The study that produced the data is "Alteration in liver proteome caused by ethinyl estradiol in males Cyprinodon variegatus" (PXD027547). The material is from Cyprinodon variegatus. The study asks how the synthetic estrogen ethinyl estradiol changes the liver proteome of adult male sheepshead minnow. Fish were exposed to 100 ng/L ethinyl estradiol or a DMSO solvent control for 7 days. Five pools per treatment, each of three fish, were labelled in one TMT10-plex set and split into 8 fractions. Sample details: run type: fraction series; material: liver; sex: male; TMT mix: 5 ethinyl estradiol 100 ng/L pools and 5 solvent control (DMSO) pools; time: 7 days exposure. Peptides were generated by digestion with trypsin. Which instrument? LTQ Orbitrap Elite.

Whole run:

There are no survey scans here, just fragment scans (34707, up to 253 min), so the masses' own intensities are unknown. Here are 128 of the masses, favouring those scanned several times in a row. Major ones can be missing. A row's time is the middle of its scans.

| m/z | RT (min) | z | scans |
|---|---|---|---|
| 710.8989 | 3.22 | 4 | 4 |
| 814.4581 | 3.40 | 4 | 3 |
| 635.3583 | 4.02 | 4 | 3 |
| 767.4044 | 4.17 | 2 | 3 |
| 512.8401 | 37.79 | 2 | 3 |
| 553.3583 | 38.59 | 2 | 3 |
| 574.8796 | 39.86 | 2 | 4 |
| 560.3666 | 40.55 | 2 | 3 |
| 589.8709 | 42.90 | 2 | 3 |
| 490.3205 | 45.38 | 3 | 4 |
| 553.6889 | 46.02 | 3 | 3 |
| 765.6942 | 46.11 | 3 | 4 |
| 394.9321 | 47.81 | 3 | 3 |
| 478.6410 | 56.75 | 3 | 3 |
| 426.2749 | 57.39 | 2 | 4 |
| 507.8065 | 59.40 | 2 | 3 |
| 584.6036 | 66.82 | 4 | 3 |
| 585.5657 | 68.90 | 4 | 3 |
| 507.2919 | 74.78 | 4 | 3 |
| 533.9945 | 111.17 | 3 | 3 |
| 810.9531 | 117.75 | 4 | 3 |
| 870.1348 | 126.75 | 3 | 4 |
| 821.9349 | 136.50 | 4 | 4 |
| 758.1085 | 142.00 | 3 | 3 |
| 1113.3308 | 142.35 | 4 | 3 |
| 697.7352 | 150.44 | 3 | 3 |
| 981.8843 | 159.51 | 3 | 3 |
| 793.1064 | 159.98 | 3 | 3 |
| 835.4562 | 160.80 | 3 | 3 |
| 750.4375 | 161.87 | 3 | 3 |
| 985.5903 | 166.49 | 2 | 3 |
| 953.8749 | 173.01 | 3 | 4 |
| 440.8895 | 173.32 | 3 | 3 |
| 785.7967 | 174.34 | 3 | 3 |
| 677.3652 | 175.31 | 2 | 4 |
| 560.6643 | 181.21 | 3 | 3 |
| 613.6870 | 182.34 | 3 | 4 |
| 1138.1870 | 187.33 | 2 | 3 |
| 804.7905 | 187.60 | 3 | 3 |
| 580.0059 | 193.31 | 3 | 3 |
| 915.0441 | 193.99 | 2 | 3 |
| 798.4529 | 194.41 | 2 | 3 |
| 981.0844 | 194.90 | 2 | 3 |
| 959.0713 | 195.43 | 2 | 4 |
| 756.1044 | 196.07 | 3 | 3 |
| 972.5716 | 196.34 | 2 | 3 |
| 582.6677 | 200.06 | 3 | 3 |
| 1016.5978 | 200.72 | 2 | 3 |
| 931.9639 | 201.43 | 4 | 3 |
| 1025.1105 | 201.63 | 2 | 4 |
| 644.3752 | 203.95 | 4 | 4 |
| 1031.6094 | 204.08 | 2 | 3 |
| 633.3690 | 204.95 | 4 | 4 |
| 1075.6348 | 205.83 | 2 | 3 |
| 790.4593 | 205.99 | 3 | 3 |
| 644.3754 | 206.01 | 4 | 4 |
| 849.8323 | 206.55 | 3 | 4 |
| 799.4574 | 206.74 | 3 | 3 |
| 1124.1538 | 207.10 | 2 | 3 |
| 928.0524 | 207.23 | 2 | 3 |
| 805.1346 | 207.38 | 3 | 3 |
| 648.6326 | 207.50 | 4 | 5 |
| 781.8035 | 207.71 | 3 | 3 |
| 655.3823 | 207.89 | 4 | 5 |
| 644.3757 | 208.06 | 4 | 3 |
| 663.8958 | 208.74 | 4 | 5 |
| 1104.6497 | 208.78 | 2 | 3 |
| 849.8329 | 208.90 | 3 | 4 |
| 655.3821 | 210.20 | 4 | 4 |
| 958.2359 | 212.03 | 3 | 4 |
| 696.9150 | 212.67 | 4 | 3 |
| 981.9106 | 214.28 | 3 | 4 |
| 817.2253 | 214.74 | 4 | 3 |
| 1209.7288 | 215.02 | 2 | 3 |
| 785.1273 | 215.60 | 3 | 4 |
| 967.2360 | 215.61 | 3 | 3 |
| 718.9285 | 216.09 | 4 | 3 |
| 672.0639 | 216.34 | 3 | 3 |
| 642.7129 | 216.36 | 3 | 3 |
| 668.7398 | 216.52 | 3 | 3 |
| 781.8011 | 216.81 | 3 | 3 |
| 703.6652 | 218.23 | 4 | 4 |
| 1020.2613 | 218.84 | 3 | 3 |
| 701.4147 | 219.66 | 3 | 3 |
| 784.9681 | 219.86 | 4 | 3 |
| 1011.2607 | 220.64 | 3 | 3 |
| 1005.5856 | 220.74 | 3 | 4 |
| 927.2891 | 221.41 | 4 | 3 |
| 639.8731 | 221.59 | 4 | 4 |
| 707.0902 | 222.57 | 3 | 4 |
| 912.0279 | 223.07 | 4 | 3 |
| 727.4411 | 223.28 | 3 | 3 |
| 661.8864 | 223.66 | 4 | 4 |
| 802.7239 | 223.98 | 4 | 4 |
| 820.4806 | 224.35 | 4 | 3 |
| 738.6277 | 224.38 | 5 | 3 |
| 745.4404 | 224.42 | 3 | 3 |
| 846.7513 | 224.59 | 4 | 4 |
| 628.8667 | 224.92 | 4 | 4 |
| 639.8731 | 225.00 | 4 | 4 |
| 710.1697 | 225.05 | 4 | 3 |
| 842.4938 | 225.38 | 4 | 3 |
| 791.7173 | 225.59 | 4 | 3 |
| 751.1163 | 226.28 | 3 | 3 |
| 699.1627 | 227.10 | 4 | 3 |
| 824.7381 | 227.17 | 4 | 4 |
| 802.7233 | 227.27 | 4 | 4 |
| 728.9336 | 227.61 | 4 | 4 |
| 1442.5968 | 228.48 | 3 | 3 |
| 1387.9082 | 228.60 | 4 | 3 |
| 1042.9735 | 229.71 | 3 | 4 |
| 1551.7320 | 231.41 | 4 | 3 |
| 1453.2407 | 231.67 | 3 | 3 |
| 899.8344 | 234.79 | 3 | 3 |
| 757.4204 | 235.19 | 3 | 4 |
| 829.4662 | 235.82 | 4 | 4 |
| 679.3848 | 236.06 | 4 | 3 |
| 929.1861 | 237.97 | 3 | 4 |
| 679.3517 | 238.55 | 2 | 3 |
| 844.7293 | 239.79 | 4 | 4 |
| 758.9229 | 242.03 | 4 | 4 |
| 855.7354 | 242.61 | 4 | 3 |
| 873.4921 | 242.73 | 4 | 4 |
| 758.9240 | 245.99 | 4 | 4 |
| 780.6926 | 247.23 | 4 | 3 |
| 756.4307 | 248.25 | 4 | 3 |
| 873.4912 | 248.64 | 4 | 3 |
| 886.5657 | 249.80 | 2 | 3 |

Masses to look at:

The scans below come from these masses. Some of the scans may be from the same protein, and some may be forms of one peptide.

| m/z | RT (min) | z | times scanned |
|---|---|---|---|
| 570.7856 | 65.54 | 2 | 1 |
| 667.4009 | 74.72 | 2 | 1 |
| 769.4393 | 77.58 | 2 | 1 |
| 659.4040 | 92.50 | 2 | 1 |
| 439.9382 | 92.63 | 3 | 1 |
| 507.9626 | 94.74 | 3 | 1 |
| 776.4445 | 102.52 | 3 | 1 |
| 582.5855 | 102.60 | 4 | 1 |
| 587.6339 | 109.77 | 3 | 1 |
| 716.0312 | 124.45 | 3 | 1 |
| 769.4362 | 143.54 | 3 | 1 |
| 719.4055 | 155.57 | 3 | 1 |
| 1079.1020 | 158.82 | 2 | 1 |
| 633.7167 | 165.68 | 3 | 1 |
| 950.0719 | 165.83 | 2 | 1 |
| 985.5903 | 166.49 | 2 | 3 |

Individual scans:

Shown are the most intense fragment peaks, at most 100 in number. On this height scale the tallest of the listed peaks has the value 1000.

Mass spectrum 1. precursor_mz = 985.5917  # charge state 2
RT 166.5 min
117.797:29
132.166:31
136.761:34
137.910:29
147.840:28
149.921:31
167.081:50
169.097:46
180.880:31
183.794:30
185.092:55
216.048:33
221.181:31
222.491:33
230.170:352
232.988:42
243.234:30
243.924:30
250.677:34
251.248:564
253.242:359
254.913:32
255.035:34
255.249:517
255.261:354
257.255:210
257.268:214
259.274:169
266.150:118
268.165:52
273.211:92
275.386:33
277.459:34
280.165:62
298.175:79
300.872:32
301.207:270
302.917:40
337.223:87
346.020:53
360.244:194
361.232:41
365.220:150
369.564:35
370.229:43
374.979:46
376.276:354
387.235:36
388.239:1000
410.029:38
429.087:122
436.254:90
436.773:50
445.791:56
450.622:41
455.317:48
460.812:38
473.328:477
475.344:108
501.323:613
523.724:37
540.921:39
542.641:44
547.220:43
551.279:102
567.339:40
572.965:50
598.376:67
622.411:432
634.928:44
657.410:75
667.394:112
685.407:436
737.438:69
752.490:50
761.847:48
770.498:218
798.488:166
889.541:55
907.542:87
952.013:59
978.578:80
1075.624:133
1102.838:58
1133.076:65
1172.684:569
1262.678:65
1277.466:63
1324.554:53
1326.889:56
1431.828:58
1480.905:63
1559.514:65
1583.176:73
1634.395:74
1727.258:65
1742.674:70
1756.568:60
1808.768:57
Assignment: [TMT6plex]-ASIPSLPPAVADFVK[TMT6plex]
Est. probability: 0.99
Source protein: phosphoenolpyruvate carboxykinase (GTP) (A0A3Q2FEZ2)
Peak assignments: 167.08 internal PS-18, 169.10 internal PA, 185.09 internal PS, 230.17 tag ion, 266.15 internal PPA, 268.17 internal PAV, 273.21 a1, 280.17 internal SIP-18, 298.18 internal SIP, 301.21 b1, 360.24 a2, 365.22 internal PPAV, 370.23 b2-18, 376.28 y1, 388.24 b2, 436.25 internal PPAVA, 473.33 a3, 475.34 y2, 501.32 b3, 551.28 internal PPAVAD, 598.38 b4, 622.41 y3, 657.41 a5, 667.39 b5-18, 685.41 b5, 737.44 y4, 770.50 a6, 798.49 b6, 889.54 y6-18, 907.54 y6, 978.58 y7, 1075.62 y8, 1172.68 y9

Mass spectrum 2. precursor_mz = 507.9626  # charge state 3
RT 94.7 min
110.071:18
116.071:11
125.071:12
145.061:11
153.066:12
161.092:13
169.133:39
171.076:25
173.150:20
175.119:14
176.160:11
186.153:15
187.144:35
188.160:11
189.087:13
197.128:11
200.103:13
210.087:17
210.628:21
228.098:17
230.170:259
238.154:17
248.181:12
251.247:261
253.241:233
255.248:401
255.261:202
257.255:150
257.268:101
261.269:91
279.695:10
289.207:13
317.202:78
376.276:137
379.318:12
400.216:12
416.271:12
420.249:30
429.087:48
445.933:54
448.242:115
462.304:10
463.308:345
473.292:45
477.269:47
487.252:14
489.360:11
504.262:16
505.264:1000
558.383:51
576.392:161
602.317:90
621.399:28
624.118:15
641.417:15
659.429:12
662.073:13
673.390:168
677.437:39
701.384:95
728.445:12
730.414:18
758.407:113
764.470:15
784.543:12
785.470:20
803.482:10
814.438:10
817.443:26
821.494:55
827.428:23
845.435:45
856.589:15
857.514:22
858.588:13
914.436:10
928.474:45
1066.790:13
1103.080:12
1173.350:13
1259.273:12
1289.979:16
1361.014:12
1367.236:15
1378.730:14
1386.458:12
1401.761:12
Assignment: [TMT6plex]-SMGPVGSTLSK[TMT6plex]
Est. probability: 0.99
Source protein: phosphoenolpyruvate carboxykinase (GTP) (A0A3Q2FEZ2)
Peak assignments: 145.06 internal GS, 161.09 internal ST-28, 169.13 internal PV-28, 171.08 internal ST-18, 189.09 internal ST, 197.13 internal PV, 230.17 tag ion, 279.70 y3-18^2, 289.21 a1, 317.20 b1, 376.28 y1, 420.25 a2, 448.24 b2, 463.31 y2, 477.27 a3, 487.25 b3-18, 505.26 b3, 558.38 y3-18, 576.39 y3, 602.32 b4, 659.43 y4-18, 673.39 a5, 677.44 y4, 701.38 b5, 730.41 a6, 758.41 b6, 764.47 y5, 803.48 y6-18, 817.44 a7, 821.49 y6, 827.43 b7-18, 845.44 b7, 928.47 b8-18

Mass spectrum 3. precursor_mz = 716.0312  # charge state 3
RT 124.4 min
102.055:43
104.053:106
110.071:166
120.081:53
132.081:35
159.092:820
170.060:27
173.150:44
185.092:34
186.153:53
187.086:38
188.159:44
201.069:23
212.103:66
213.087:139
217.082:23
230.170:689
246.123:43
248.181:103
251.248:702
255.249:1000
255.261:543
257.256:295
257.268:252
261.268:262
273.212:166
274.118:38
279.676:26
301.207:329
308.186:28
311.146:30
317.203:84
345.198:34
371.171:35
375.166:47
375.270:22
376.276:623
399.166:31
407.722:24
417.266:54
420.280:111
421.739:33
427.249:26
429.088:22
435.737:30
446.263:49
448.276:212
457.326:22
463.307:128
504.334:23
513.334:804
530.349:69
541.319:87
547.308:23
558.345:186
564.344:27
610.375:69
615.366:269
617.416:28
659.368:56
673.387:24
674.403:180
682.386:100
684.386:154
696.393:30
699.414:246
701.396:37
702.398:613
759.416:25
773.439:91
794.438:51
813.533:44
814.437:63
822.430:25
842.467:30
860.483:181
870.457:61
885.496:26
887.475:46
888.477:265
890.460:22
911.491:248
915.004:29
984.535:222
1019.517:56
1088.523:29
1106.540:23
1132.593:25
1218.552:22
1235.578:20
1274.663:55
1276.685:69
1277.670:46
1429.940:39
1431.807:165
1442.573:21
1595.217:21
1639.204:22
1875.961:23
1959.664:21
Assignment: [TMT6plex]-SQLGSWMSEPDWHK[TMT6plex]
Est. probability: 0.99
Source protein: phosphoenolpyruvate carboxykinase (GTP) (A0A3Q2FEZ2)
Peak assignments: 102.06 E immonium, 104.05 M immonium, 110.07 H immonium, 159.09 W immonium, 185.09 internal PD-28, 213.09 internal PD, 217.08 internal SE, 230.17 tag ion, 246.12 internal SW-28, 274.12 internal SW, 317.20 b1, 376.28 y1, 399.17 internal PDW, 407.72 y4^2, 417.27 a2, 427.25 b2-18, 513.33 y2, 530.35 a3, 541.32 b3-17, 558.35 b3, 615.37 b4, 674.40 a5, 682.39 y3-17, 684.39 b5-18, 699.41 y3, 702.40 b5, 814.44 y4, 860.48 a6, 888.48 b6, 911.49 y5, 1019.52 b7, 1106.54 b8

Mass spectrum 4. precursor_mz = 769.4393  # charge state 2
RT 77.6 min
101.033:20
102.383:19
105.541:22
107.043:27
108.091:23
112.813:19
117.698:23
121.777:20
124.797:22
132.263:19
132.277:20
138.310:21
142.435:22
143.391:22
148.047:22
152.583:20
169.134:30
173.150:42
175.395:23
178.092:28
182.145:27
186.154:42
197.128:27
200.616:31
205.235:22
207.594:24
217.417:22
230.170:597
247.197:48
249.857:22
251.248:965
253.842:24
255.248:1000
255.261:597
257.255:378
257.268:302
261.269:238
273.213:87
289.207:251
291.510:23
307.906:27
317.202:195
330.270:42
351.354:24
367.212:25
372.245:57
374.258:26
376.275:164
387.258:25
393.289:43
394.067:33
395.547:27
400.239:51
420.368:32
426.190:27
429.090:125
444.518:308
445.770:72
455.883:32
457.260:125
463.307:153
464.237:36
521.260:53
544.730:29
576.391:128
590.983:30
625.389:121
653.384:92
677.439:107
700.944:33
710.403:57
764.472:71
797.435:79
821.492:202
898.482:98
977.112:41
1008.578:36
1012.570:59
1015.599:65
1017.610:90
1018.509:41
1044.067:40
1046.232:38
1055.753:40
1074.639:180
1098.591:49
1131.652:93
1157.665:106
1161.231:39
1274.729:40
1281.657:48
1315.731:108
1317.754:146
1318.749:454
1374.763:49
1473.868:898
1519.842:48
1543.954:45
Compared with scan 2, this peptide measures about 16.00 Da heavier. Recurring here: scan 2's b1, y1, y2, y3, y4, y5 and y6. Shifted by that mass: that scan's b2 to 464.24, b3 to 521.26.
Assignment: [TMT6plex]-SM[Oxidation]GPVGSTLSK[TMT6plex]
Est. probability: 0.99
Source protein: phosphoenolpyruvate carboxykinase (GTP) (A0A3Q2FEZ2)
Peak assignments: 230.17 tag ion, 289.21 a1, 317.20 b1, 376.28 y1, 400.24 b2-64, 457.26 b3-64, 463.31 y2, 464.24 b2, 521.26 b3, 576.39 y3, 653.38 b5-64, 677.44 y4, 710.40 b6-64, 764.47 y5, 797.44 b7-64, 821.49 y6, 898.48 b8-64, 1017.61 y8, 1074.64 y9, 1157.67 y10-64

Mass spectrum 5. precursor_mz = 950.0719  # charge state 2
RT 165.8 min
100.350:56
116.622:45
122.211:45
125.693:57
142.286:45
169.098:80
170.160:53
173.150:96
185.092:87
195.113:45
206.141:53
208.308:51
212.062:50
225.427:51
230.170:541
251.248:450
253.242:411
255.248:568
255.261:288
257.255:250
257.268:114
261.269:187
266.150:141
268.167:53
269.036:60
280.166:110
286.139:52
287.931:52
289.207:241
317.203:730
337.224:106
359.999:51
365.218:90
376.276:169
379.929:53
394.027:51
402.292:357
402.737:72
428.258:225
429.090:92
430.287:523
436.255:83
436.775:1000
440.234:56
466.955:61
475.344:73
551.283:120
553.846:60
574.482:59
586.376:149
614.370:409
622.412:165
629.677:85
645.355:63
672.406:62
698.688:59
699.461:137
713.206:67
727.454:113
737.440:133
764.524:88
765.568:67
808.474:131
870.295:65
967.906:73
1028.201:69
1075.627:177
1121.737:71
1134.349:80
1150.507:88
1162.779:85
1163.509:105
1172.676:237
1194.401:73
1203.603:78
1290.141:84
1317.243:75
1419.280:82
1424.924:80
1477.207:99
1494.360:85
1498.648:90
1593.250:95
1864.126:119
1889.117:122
Against scan 1, this peptide measures about 71.04 Da lighter. The peaks in common include scan 1's y1, y2, y3, y4, y8 and y9. Shifted by that mass: scan 1's b2 to 317.20 (b1 here), b3 to 430.29 (b2 here), b5 to 614.37 (b4 here), b6 to 727.45 (b5 here).
Assignment: [TMT6plex]-SIPSLPPAVADFVK[TMT6plex]
Est. probability: 0.99
Source protein: phosphoenolpyruvate carboxykinase (GTP) (A0A3Q2FEZ2)
Peak assignments: 230.17 tag ion, 266.15 internal PPA, 268.17 internal PAV, 286.14 internal VAD, 289.21 a1, 317.20 b1, 365.22 internal PPAV, 376.28 y1, 402.29 a2, 430.29 b2, 436.26 internal PPAVA, 475.34 y2, 551.28 internal PPAVAD, 586.38 a4, 614.37 b4, 622.41 y3, 699.46 a5, 727.45 b5, 737.44 y4, 808.47 y5, 1075.63 y8, 1172.68 y9

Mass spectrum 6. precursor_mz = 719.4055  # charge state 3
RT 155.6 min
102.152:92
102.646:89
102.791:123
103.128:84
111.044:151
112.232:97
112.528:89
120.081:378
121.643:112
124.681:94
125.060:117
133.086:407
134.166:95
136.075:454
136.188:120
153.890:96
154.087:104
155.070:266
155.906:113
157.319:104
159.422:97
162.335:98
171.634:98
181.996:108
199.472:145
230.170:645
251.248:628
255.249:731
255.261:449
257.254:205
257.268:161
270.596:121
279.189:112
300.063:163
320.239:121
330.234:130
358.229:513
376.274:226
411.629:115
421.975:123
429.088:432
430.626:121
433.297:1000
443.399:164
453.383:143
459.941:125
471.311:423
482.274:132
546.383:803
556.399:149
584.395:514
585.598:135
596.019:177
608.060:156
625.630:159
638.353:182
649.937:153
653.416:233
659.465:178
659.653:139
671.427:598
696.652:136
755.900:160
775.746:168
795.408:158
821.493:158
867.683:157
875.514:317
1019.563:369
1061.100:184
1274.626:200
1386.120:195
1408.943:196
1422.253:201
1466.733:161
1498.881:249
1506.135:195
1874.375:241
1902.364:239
Assignment: [TMT6plex]-QILSFGSGYGGNSLLGK[TMT6plex]
Est. probability: 0.90
Source protein: phosphoenolpyruvate carboxykinase (GTP) (A0A3Q2FEZ2)
Peak assignments: 120.08 F immonium, 136.08 Y immonium, 230.17 tag ion, 330.23 y4^2, 358.23 b1, 376.27 y1, 433.30 y2, 471.31 b2, 546.38 y3, 556.40 a3, 584.40 b3, 653.42 b4-18, 659.47 y4, 671.43 b4, 875.51 b6, 1019.56 b8

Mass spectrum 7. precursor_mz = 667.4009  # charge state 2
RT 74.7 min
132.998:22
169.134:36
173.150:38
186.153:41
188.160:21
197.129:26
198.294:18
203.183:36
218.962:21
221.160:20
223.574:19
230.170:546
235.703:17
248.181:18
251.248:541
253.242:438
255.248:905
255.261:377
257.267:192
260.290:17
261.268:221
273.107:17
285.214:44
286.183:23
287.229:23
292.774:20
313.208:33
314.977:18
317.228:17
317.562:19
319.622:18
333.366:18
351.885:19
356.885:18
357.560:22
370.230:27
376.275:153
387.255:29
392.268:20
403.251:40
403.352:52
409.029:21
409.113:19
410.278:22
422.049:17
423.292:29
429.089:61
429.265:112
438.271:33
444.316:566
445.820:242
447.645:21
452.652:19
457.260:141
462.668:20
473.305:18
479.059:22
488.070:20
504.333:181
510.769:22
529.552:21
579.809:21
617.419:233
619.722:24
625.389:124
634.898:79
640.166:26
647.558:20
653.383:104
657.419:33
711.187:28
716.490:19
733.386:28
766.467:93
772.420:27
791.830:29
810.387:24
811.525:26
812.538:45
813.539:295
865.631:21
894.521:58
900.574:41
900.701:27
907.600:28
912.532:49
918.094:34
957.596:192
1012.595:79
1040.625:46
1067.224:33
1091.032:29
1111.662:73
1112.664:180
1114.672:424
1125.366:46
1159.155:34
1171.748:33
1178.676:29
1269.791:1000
Assignment: [TMT6plex]-M[Oxidation]GSPVLQK[TMT6plex]
Est. probability: 0.90
Source protein: phosphoenolpyruvate carboxykinase (GTP) (A0A3Q2FEZ2)
Peak assignments: 230.17 tag ion, 370.23 b2-64, 376.28 y1, 457.26 b3-64, 504.33 y2, 617.42 y3, 653.38 b5-64, 716.49 y4, 766.47 b6-64, 813.54 y5, 894.52 b7-64, 900.57 y6, 957.60 y7

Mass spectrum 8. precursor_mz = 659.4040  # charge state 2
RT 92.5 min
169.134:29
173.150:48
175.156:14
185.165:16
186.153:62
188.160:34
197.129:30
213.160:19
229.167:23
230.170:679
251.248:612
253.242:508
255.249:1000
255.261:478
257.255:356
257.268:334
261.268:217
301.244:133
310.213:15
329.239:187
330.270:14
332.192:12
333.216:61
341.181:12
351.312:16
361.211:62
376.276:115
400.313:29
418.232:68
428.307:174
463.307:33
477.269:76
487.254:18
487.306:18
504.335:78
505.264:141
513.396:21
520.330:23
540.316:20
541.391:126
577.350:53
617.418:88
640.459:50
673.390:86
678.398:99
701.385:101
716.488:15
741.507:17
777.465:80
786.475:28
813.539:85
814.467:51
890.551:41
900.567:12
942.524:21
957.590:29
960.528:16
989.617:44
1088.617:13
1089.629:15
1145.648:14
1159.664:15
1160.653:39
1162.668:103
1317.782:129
Against scan 7, this peptide measures about 15.99 Da lighter. Shared peaks include that scan's y1, y2, y3, y4, y5, y6 and y7.
Assignment: [TMT6plex]-MGSPVLQK[TMT6plex]
Est. probability: 0.90
Source protein: phosphoenolpyruvate carboxykinase (GTP) (A0A3Q2FEZ2)
Peak assignments: 230.17 tag ion, 333.22 a1, 361.21 b1, 376.28 y1, 418.23 b2, 477.27 a3, 487.25 b3-18, 487.31 y2-17, 504.34 y2, 505.26 b3, 617.42 y3, 673.39 a5, 701.39 b5, 716.49 y4, 786.48 a6, 813.54 y5, 814.47 b6, 900.57 y6, 942.52 b7, 957.59 y7

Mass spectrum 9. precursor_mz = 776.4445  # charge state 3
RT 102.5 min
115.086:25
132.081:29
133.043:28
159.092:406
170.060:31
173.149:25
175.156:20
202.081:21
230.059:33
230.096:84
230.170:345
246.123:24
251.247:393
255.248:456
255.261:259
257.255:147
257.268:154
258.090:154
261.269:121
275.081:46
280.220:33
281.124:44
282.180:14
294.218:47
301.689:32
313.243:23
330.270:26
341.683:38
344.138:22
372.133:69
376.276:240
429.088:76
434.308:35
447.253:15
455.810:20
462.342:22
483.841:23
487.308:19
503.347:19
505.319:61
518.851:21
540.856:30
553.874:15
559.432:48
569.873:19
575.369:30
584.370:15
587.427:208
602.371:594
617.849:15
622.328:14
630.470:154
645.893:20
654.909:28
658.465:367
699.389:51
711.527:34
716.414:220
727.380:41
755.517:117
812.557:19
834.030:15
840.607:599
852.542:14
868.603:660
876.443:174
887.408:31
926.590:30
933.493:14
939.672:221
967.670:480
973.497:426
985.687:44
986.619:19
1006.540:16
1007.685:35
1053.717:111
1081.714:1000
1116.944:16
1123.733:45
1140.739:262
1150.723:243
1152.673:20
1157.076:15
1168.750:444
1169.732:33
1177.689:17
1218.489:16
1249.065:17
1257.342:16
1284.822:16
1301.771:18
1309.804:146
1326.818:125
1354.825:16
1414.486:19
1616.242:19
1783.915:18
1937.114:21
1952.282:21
Assignment: [TMT6plex]-K[TMT6plex]APLVNSWPC[Carbamidomethyl]NPEK[TMT6plex]
Est. probability: 0.99
Source protein: phosphoenolpyruvate carboxykinase (GTP) (A0A3Q2FEZ2)
Peak assignments: 133.04 C(cam) immonium, 159.09 W immonium, 202.08 internal NS, 230.10 internal PC[Carbamidomethyl]-28, 230.17 tag ion, 258.09 internal PC[Carbamidomethyl], 275.08 internal C[Carbamidomethyl]N, 282.18 internal APL, 294.22 b1^2, 301.69 y3^2, 372.13 internal PC[Carbamidomethyl]N, 376.28 y1, 487.31 y2-18, 505.32 y2, 559.43 a1, 587.43 b1, 602.37 y3, 630.47 a2, 658.47 b2, 699.39 y4-17, 716.41 y4, 755.52 b3, 840.61 a4, 868.60 b4, 876.44 y5, 939.67 a5, 967.67 b5, 973.50 y6, 1053.72 a6, 1081.71 b6, 1168.75 b7, 1354.83 b8

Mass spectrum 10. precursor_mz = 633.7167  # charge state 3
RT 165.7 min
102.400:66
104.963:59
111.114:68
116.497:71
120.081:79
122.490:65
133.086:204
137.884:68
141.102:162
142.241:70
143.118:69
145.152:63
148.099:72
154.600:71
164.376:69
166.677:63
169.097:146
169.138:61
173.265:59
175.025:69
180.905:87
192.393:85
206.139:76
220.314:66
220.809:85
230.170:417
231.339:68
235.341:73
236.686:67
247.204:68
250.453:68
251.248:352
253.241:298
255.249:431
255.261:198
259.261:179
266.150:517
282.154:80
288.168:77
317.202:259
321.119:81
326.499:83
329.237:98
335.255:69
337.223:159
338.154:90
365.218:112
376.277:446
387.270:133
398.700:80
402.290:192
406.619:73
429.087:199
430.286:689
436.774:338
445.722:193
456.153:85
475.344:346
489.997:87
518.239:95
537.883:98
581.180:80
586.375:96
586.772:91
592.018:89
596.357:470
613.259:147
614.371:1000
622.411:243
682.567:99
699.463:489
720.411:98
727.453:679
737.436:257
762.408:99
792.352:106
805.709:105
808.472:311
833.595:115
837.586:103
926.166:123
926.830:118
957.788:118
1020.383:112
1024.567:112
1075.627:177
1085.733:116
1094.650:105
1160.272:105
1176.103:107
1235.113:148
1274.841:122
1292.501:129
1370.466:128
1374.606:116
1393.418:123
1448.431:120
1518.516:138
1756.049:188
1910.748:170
Same neutral mass as scan 5, at another charge and at about the same time. Shared peaks include that scan's b4, b5, y1, y2, y3, y4, y5 and y8.
Assignment: [TMT6plex]-SIPSLPPAVADFVK[TMT6plex]
Est. probability: 0.99
Source protein: phosphoenolpyruvate carboxykinase (GTP) (A0A3Q2FEZ2)
Peak assignments: 120.08 F immonium, 230.17 tag ion, 266.15 internal PPA, 317.20 b1, 365.22 internal PPAV, 376.28 y1, 402.29 a2, 430.29 b2, 475.34 y2, 586.38 a4, 596.36 b4-18, 614.37 b4, 622.41 y3, 699.46 a5, 720.41 y4-17, 727.45 b5, 737.44 y4, 808.47 y5, 1075.63 y8

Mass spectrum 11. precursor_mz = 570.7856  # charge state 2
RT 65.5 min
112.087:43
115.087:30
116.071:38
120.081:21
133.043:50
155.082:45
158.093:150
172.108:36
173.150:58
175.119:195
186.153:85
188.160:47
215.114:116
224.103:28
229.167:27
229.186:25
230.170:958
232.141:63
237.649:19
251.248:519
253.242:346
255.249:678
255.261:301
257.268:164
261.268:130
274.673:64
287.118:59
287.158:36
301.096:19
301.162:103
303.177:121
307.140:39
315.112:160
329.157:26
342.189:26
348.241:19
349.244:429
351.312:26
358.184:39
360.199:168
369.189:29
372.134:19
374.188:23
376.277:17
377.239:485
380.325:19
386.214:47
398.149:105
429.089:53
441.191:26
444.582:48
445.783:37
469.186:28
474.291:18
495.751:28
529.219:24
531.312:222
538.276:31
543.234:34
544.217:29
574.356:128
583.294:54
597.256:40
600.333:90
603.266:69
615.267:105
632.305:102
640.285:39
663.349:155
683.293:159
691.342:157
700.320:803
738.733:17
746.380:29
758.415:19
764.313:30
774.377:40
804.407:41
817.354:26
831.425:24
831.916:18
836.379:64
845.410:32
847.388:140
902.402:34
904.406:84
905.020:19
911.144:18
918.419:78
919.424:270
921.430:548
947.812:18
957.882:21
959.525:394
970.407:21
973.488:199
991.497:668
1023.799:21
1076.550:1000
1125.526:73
Assignment: [TMT6plex]-FPGC[Carbamidomethyl]M[Oxidation]AGR
Est. probability: 0.90
Source protein: phosphoenolpyruvate carboxykinase (GTP) (A0A3Q2FEZ2)
Peak assignments: 112.09 R-17 immonium, 120.08 F immonium, 133.04 C(cam) immonium, 158.09 y1-17, 175.12 y1, 215.11 y2-17, 230.17 tag ion, 232.14 y2, 303.18 y3, 349.24 a1, 377.24 b1, 386.21 y4-64, 474.29 b2, 531.31 b3, 603.27 y6-64, 663.35 a4, 691.34 b4, 700.32 y7-64, 764.31 y7, 774.38 b5-64

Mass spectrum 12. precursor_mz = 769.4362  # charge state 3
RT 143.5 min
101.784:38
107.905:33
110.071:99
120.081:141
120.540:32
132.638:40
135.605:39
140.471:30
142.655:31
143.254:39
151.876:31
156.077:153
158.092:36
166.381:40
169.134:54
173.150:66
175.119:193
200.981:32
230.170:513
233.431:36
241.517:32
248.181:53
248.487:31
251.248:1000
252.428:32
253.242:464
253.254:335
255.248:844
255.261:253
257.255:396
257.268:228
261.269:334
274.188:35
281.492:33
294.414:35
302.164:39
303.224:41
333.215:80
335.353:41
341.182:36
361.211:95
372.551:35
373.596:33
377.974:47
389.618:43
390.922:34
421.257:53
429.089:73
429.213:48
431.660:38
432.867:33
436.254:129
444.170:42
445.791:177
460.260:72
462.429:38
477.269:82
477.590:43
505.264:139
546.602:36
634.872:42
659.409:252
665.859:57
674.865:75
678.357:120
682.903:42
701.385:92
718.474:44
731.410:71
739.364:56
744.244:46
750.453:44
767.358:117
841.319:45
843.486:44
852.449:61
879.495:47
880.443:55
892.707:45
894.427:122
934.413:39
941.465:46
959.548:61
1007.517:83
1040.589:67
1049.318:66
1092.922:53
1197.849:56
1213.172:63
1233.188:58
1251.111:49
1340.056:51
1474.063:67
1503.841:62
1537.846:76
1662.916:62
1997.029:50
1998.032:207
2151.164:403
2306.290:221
Compared with scan 8, this peptide measures about 988.49 Da heavier. The peaks in common include scan 8's b1, b3 and b5.
Assignment: [TMT6plex]-MGSPVLQK[TMT6plex]LSEGAEFVR
Est. probability: 0.90
Source protein: phosphoenolpyruvate carboxykinase (GTP) (A0A3Q2FEZ2)
Peak assignments: 120.08 F immonium, 158.09 y1-17, 175.12 y1, 230.17 tag ion, 274.19 y2, 302.16 y5-18^2, 333.22 a1, 361.21 b1, 421.26 y3, 477.27 a3, 505.26 b3, 678.36 y6, 701.39 b5, 750.45 b10^2, 843.49 b12^2, 894.43 y8, 1007.52 y9, 2306.29 precursor

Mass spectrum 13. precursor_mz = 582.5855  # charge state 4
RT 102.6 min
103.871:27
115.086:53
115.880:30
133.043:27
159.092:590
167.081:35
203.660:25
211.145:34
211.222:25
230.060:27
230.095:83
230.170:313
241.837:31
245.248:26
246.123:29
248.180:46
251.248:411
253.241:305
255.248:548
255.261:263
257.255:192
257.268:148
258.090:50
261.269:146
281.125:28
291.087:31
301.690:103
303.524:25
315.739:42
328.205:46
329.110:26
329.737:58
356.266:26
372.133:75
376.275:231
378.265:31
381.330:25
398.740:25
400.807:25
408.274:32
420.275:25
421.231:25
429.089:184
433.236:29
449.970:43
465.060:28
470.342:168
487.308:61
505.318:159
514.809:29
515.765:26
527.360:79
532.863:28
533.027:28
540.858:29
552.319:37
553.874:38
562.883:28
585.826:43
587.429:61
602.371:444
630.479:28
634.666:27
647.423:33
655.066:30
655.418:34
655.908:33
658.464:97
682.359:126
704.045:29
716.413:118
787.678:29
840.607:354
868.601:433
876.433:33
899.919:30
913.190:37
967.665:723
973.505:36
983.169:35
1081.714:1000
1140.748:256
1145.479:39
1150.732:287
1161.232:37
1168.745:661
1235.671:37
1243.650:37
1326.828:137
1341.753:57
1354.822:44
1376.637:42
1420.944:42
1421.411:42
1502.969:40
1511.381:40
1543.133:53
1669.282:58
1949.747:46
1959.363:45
The same neutral mass as scan 9, at another charge and at about the same time. The peaks in common include scan 9's b7, b8, y1, y2, y3, y3^2, y4 and y6.
Assignment: [TMT6plex]-K[TMT6plex]APLVNSWPC[Carbamidomethyl]NPEK[TMT6plex]
Est. probability: 0.99
Source protein: phosphoenolpyruvate carboxykinase (GTP) (A0A3Q2FEZ2)
Peak assignments: 133.04 C(cam) immonium, 159.09 W immonium, 211.15 internal PL, 230.10 internal PC[Carbamidomethyl]-28, 230.17 tag ion, 258.09 internal PC[Carbamidomethyl], 301.69 y3^2, 329.74 b2^2, 372.13 internal PC[Carbamidomethyl]N, 376.28 y1, 378.27 b3^2, 487.31 y2-18, 505.32 y2, 587.43 b1, 602.37 y3, 658.46 b2, 716.41 y4, 840.61 a4, 868.60 b4, 967.67 b5, 973.51 y6, 1081.71 b6, 1140.75 a7, 1150.73 b7-18, 1168.75 b7, 1326.83 a8, 1354.82 b8

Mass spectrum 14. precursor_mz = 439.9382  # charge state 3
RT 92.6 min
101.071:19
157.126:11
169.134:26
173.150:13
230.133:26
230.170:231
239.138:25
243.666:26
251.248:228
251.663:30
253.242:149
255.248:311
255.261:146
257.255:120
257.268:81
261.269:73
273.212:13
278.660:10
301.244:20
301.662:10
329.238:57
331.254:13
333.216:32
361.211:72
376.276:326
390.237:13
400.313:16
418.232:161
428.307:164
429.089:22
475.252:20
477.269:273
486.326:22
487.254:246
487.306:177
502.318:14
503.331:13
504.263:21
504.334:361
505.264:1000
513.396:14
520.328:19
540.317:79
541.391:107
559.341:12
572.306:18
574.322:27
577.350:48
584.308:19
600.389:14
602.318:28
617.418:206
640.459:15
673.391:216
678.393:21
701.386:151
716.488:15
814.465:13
The same neutral mass as scan 8, in a different charge state and at about the same time. Recurring here: scan 8's b2, b3, b5, b6, y1, y2, y3 and y4.
Assignment: [TMT6plex]-MGSPVLQK[TMT6plex]
Est. probability: 0.99
Source protein: phosphoenolpyruvate carboxykinase (GTP) (A0A3Q2FEZ2)
Peak assignments: 101.07 Q immonium, 230.17 tag ion, 333.22 a1, 361.21 b1, 376.28 y1, 390.24 a2, 418.23 b2, 477.27 a3, 486.33 y2-18, 487.25 b3-18, 487.31 y2-17, 504.33 y2, 505.26 b3, 574.32 a4, 584.31 b4-18, 600.39 y3-17, 602.32 b4, 617.42 y3, 673.39 a5, 701.39 b5, 716.49 y4, 814.47 b6

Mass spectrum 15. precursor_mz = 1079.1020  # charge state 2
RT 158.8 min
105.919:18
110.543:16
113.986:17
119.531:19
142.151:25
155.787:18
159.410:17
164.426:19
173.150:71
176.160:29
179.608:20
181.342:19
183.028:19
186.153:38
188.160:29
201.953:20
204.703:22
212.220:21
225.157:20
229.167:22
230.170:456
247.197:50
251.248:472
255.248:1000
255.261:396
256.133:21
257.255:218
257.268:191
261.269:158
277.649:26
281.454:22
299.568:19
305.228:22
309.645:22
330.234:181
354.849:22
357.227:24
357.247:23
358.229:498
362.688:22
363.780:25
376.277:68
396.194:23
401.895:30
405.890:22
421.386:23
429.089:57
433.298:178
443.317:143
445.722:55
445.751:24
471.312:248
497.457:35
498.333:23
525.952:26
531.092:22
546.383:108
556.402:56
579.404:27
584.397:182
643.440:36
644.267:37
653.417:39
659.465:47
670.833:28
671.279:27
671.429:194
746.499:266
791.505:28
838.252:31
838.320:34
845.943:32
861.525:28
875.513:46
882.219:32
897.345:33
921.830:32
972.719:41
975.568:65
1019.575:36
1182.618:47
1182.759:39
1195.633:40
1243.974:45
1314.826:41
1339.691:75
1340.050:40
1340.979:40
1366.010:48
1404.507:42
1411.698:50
Compared with scan 6, this peptide measures about 0.99 Da heavier. Recurring here: scan 6's b3, b4, b6, b8, y1, y2, y3 and y4.
Assignment: [TMT6plex]-QILSFGSGYGGN[Deamidated]SLLGK[TMT6plex]
Est. probability: 0.99
Source protein: phosphoenolpyruvate carboxykinase (GTP) (A0A3Q2FEZ2)
Peak assignments: 230.17 tag ion, 330.23 a1, 358.23 b1, 376.28 y1, 433.30 y2, 443.32 a2, 471.31 b2, 546.38 y3, 556.40 a3, 584.40 b3, 653.42 b4-18, 659.47 y4, 671.43 b4, 746.50 y5, 861.53 y6, 875.51 b6, 975.57 y8, 1019.58 b8, 1339.69 y12, 1411.70 b12

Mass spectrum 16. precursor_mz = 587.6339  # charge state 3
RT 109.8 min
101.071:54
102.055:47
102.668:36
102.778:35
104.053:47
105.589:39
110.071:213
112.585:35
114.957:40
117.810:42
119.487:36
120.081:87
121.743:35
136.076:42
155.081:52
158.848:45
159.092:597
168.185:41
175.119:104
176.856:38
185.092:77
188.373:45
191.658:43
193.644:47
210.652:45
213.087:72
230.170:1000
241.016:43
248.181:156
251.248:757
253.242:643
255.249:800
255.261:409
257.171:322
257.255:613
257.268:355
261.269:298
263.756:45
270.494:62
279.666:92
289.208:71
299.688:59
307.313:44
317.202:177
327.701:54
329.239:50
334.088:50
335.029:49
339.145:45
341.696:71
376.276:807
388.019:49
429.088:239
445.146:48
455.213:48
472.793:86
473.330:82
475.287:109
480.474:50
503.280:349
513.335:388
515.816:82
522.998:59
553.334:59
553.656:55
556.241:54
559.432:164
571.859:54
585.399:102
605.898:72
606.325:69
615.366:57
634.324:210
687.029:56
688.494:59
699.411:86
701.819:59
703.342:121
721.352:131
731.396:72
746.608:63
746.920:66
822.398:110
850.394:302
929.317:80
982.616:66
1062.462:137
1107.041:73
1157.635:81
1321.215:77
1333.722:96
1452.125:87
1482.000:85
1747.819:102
Against scan 3, this peptide measures about 385.19 Da lighter. Shared peaks include that scan's b1, y1, y2 and y3. Shifted by that mass: scan 3's b6 to 503.28 (b2 here), b7 to 634.32 (b3 here), b8 to 721.35 (b4 here).
Assignment: [TMT6plex]-SWMSEPDWHK[TMT6plex]
Est. probability: 0.99
Source protein: phosphoenolpyruvate carboxykinase (GTP) (A0A3Q2FEZ2)
Peak assignments: 102.06 E immonium, 104.05 M immonium, 110.07 H immonium, 159.09 W immonium, 230.17 tag ion, 257.17 y2^2, 289.21 a1, 317.20 b1, 341.70 y3-17^2, 376.28 y1, 475.29 a2, 503.28 b2, 513.34 y2, 606.33 a3, 634.32 b3, 699.41 y3, 703.34 b4-18, 721.35 b4, 822.40 a5, 850.39 b5, 1062.46 b7

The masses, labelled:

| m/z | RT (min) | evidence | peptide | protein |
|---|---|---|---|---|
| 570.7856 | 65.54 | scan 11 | [TMT6plex]-FPGC[Carbamidomethyl]M[Oxidation]AGR | phosphoenolpyruvate carboxykinase (GTP) (A0A3Q2FEZ2) |
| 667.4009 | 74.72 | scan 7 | [TMT6plex]-M[Oxidation]GSPVLQK[TMT6plex] | phosphoenolpyruvate carboxykinase (GTP) (A0A3Q2FEZ2) |
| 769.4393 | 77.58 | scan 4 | [TMT6plex]-SM[Oxidation]GPVGSTLSK[TMT6plex] | phosphoenolpyruvate carboxykinase (GTP) (A0A3Q2FEZ2) |
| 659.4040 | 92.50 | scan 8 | [TMT6plex]-MGSPVLQK[TMT6plex] | phosphoenolpyruvate carboxykinase (GTP) (A0A3Q2FEZ2) |
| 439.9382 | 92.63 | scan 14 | [TMT6plex]-MGSPVLQK[TMT6plex] | phosphoenolpyruvate carboxykinase (GTP) (A0A3Q2FEZ2) |
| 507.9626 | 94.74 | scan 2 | [TMT6plex]-SMGPVGSTLSK[TMT6plex] | phosphoenolpyruvate carboxykinase (GTP) (A0A3Q2FEZ2) |
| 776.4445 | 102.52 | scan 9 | [TMT6plex]-K[TMT6plex]APLVNSWPC[Carbamidomethyl]NPEK[TMT6plex] | phosphoenolpyruvate carboxykinase (GTP) (A0A3Q2FEZ2) |
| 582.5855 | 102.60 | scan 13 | [TMT6plex]-K[TMT6plex]APLVNSWPC[Carbamidomethyl]NPEK[TMT6plex] | phosphoenolpyruvate carboxykinase (GTP) (A0A3Q2FEZ2) |
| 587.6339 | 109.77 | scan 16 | [TMT6plex]-SWMSEPDWHK[TMT6plex] | phosphoenolpyruvate carboxykinase (GTP) (A0A3Q2FEZ2) |
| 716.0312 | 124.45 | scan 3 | [TMT6plex]-SQLGSWMSEPDWHK[TMT6plex] | phosphoenolpyruvate carboxykinase (GTP) (A0A3Q2FEZ2) |
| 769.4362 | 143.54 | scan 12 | [TMT6plex]-MGSPVLQK[TMT6plex]LSEGAEFVR | phosphoenolpyruvate carboxykinase (GTP) (A0A3Q2FEZ2) |
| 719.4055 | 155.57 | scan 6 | [TMT6plex]-QILSFGSGYGGNSLLGK[TMT6plex] | phosphoenolpyruvate carboxykinase (GTP) (A0A3Q2FEZ2) |
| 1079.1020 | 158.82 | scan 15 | [TMT6plex]-QILSFGSGYGGN[Deamidated]SLLGK[TMT6plex] | phosphoenolpyruvate carboxykinase (GTP) (A0A3Q2FEZ2) |
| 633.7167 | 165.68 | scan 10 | [TMT6plex]-SIPSLPPAVADFVK[TMT6plex] | phosphoenolpyruvate carboxykinase (GTP) (A0A3Q2FEZ2) |
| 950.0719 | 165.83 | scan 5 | [TMT6plex]-SIPSLPPAVADFVK[TMT6plex] | phosphoenolpyruvate carboxykinase (GTP) (A0A3Q2FEZ2) |
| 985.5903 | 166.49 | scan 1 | [TMT6plex]-ASIPSLPPAVADFVK[TMT6plex] | phosphoenolpyruvate carboxykinase (GTP) (A0A3Q2FEZ2) |

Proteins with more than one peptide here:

- Scans 1, 2, 3, 4, 5, 6, 7, 8, 9, 10, 11, 12, 13, 14, 15 and 16: 10 peptides of phosphoenolpyruvate carboxykinase (GTP) (A0A3Q2FEZ2). These scans cover residues 25-39, 119-132, 138-145, 153-163, 184-200, 212-225 and 236-252 of its 635 residues.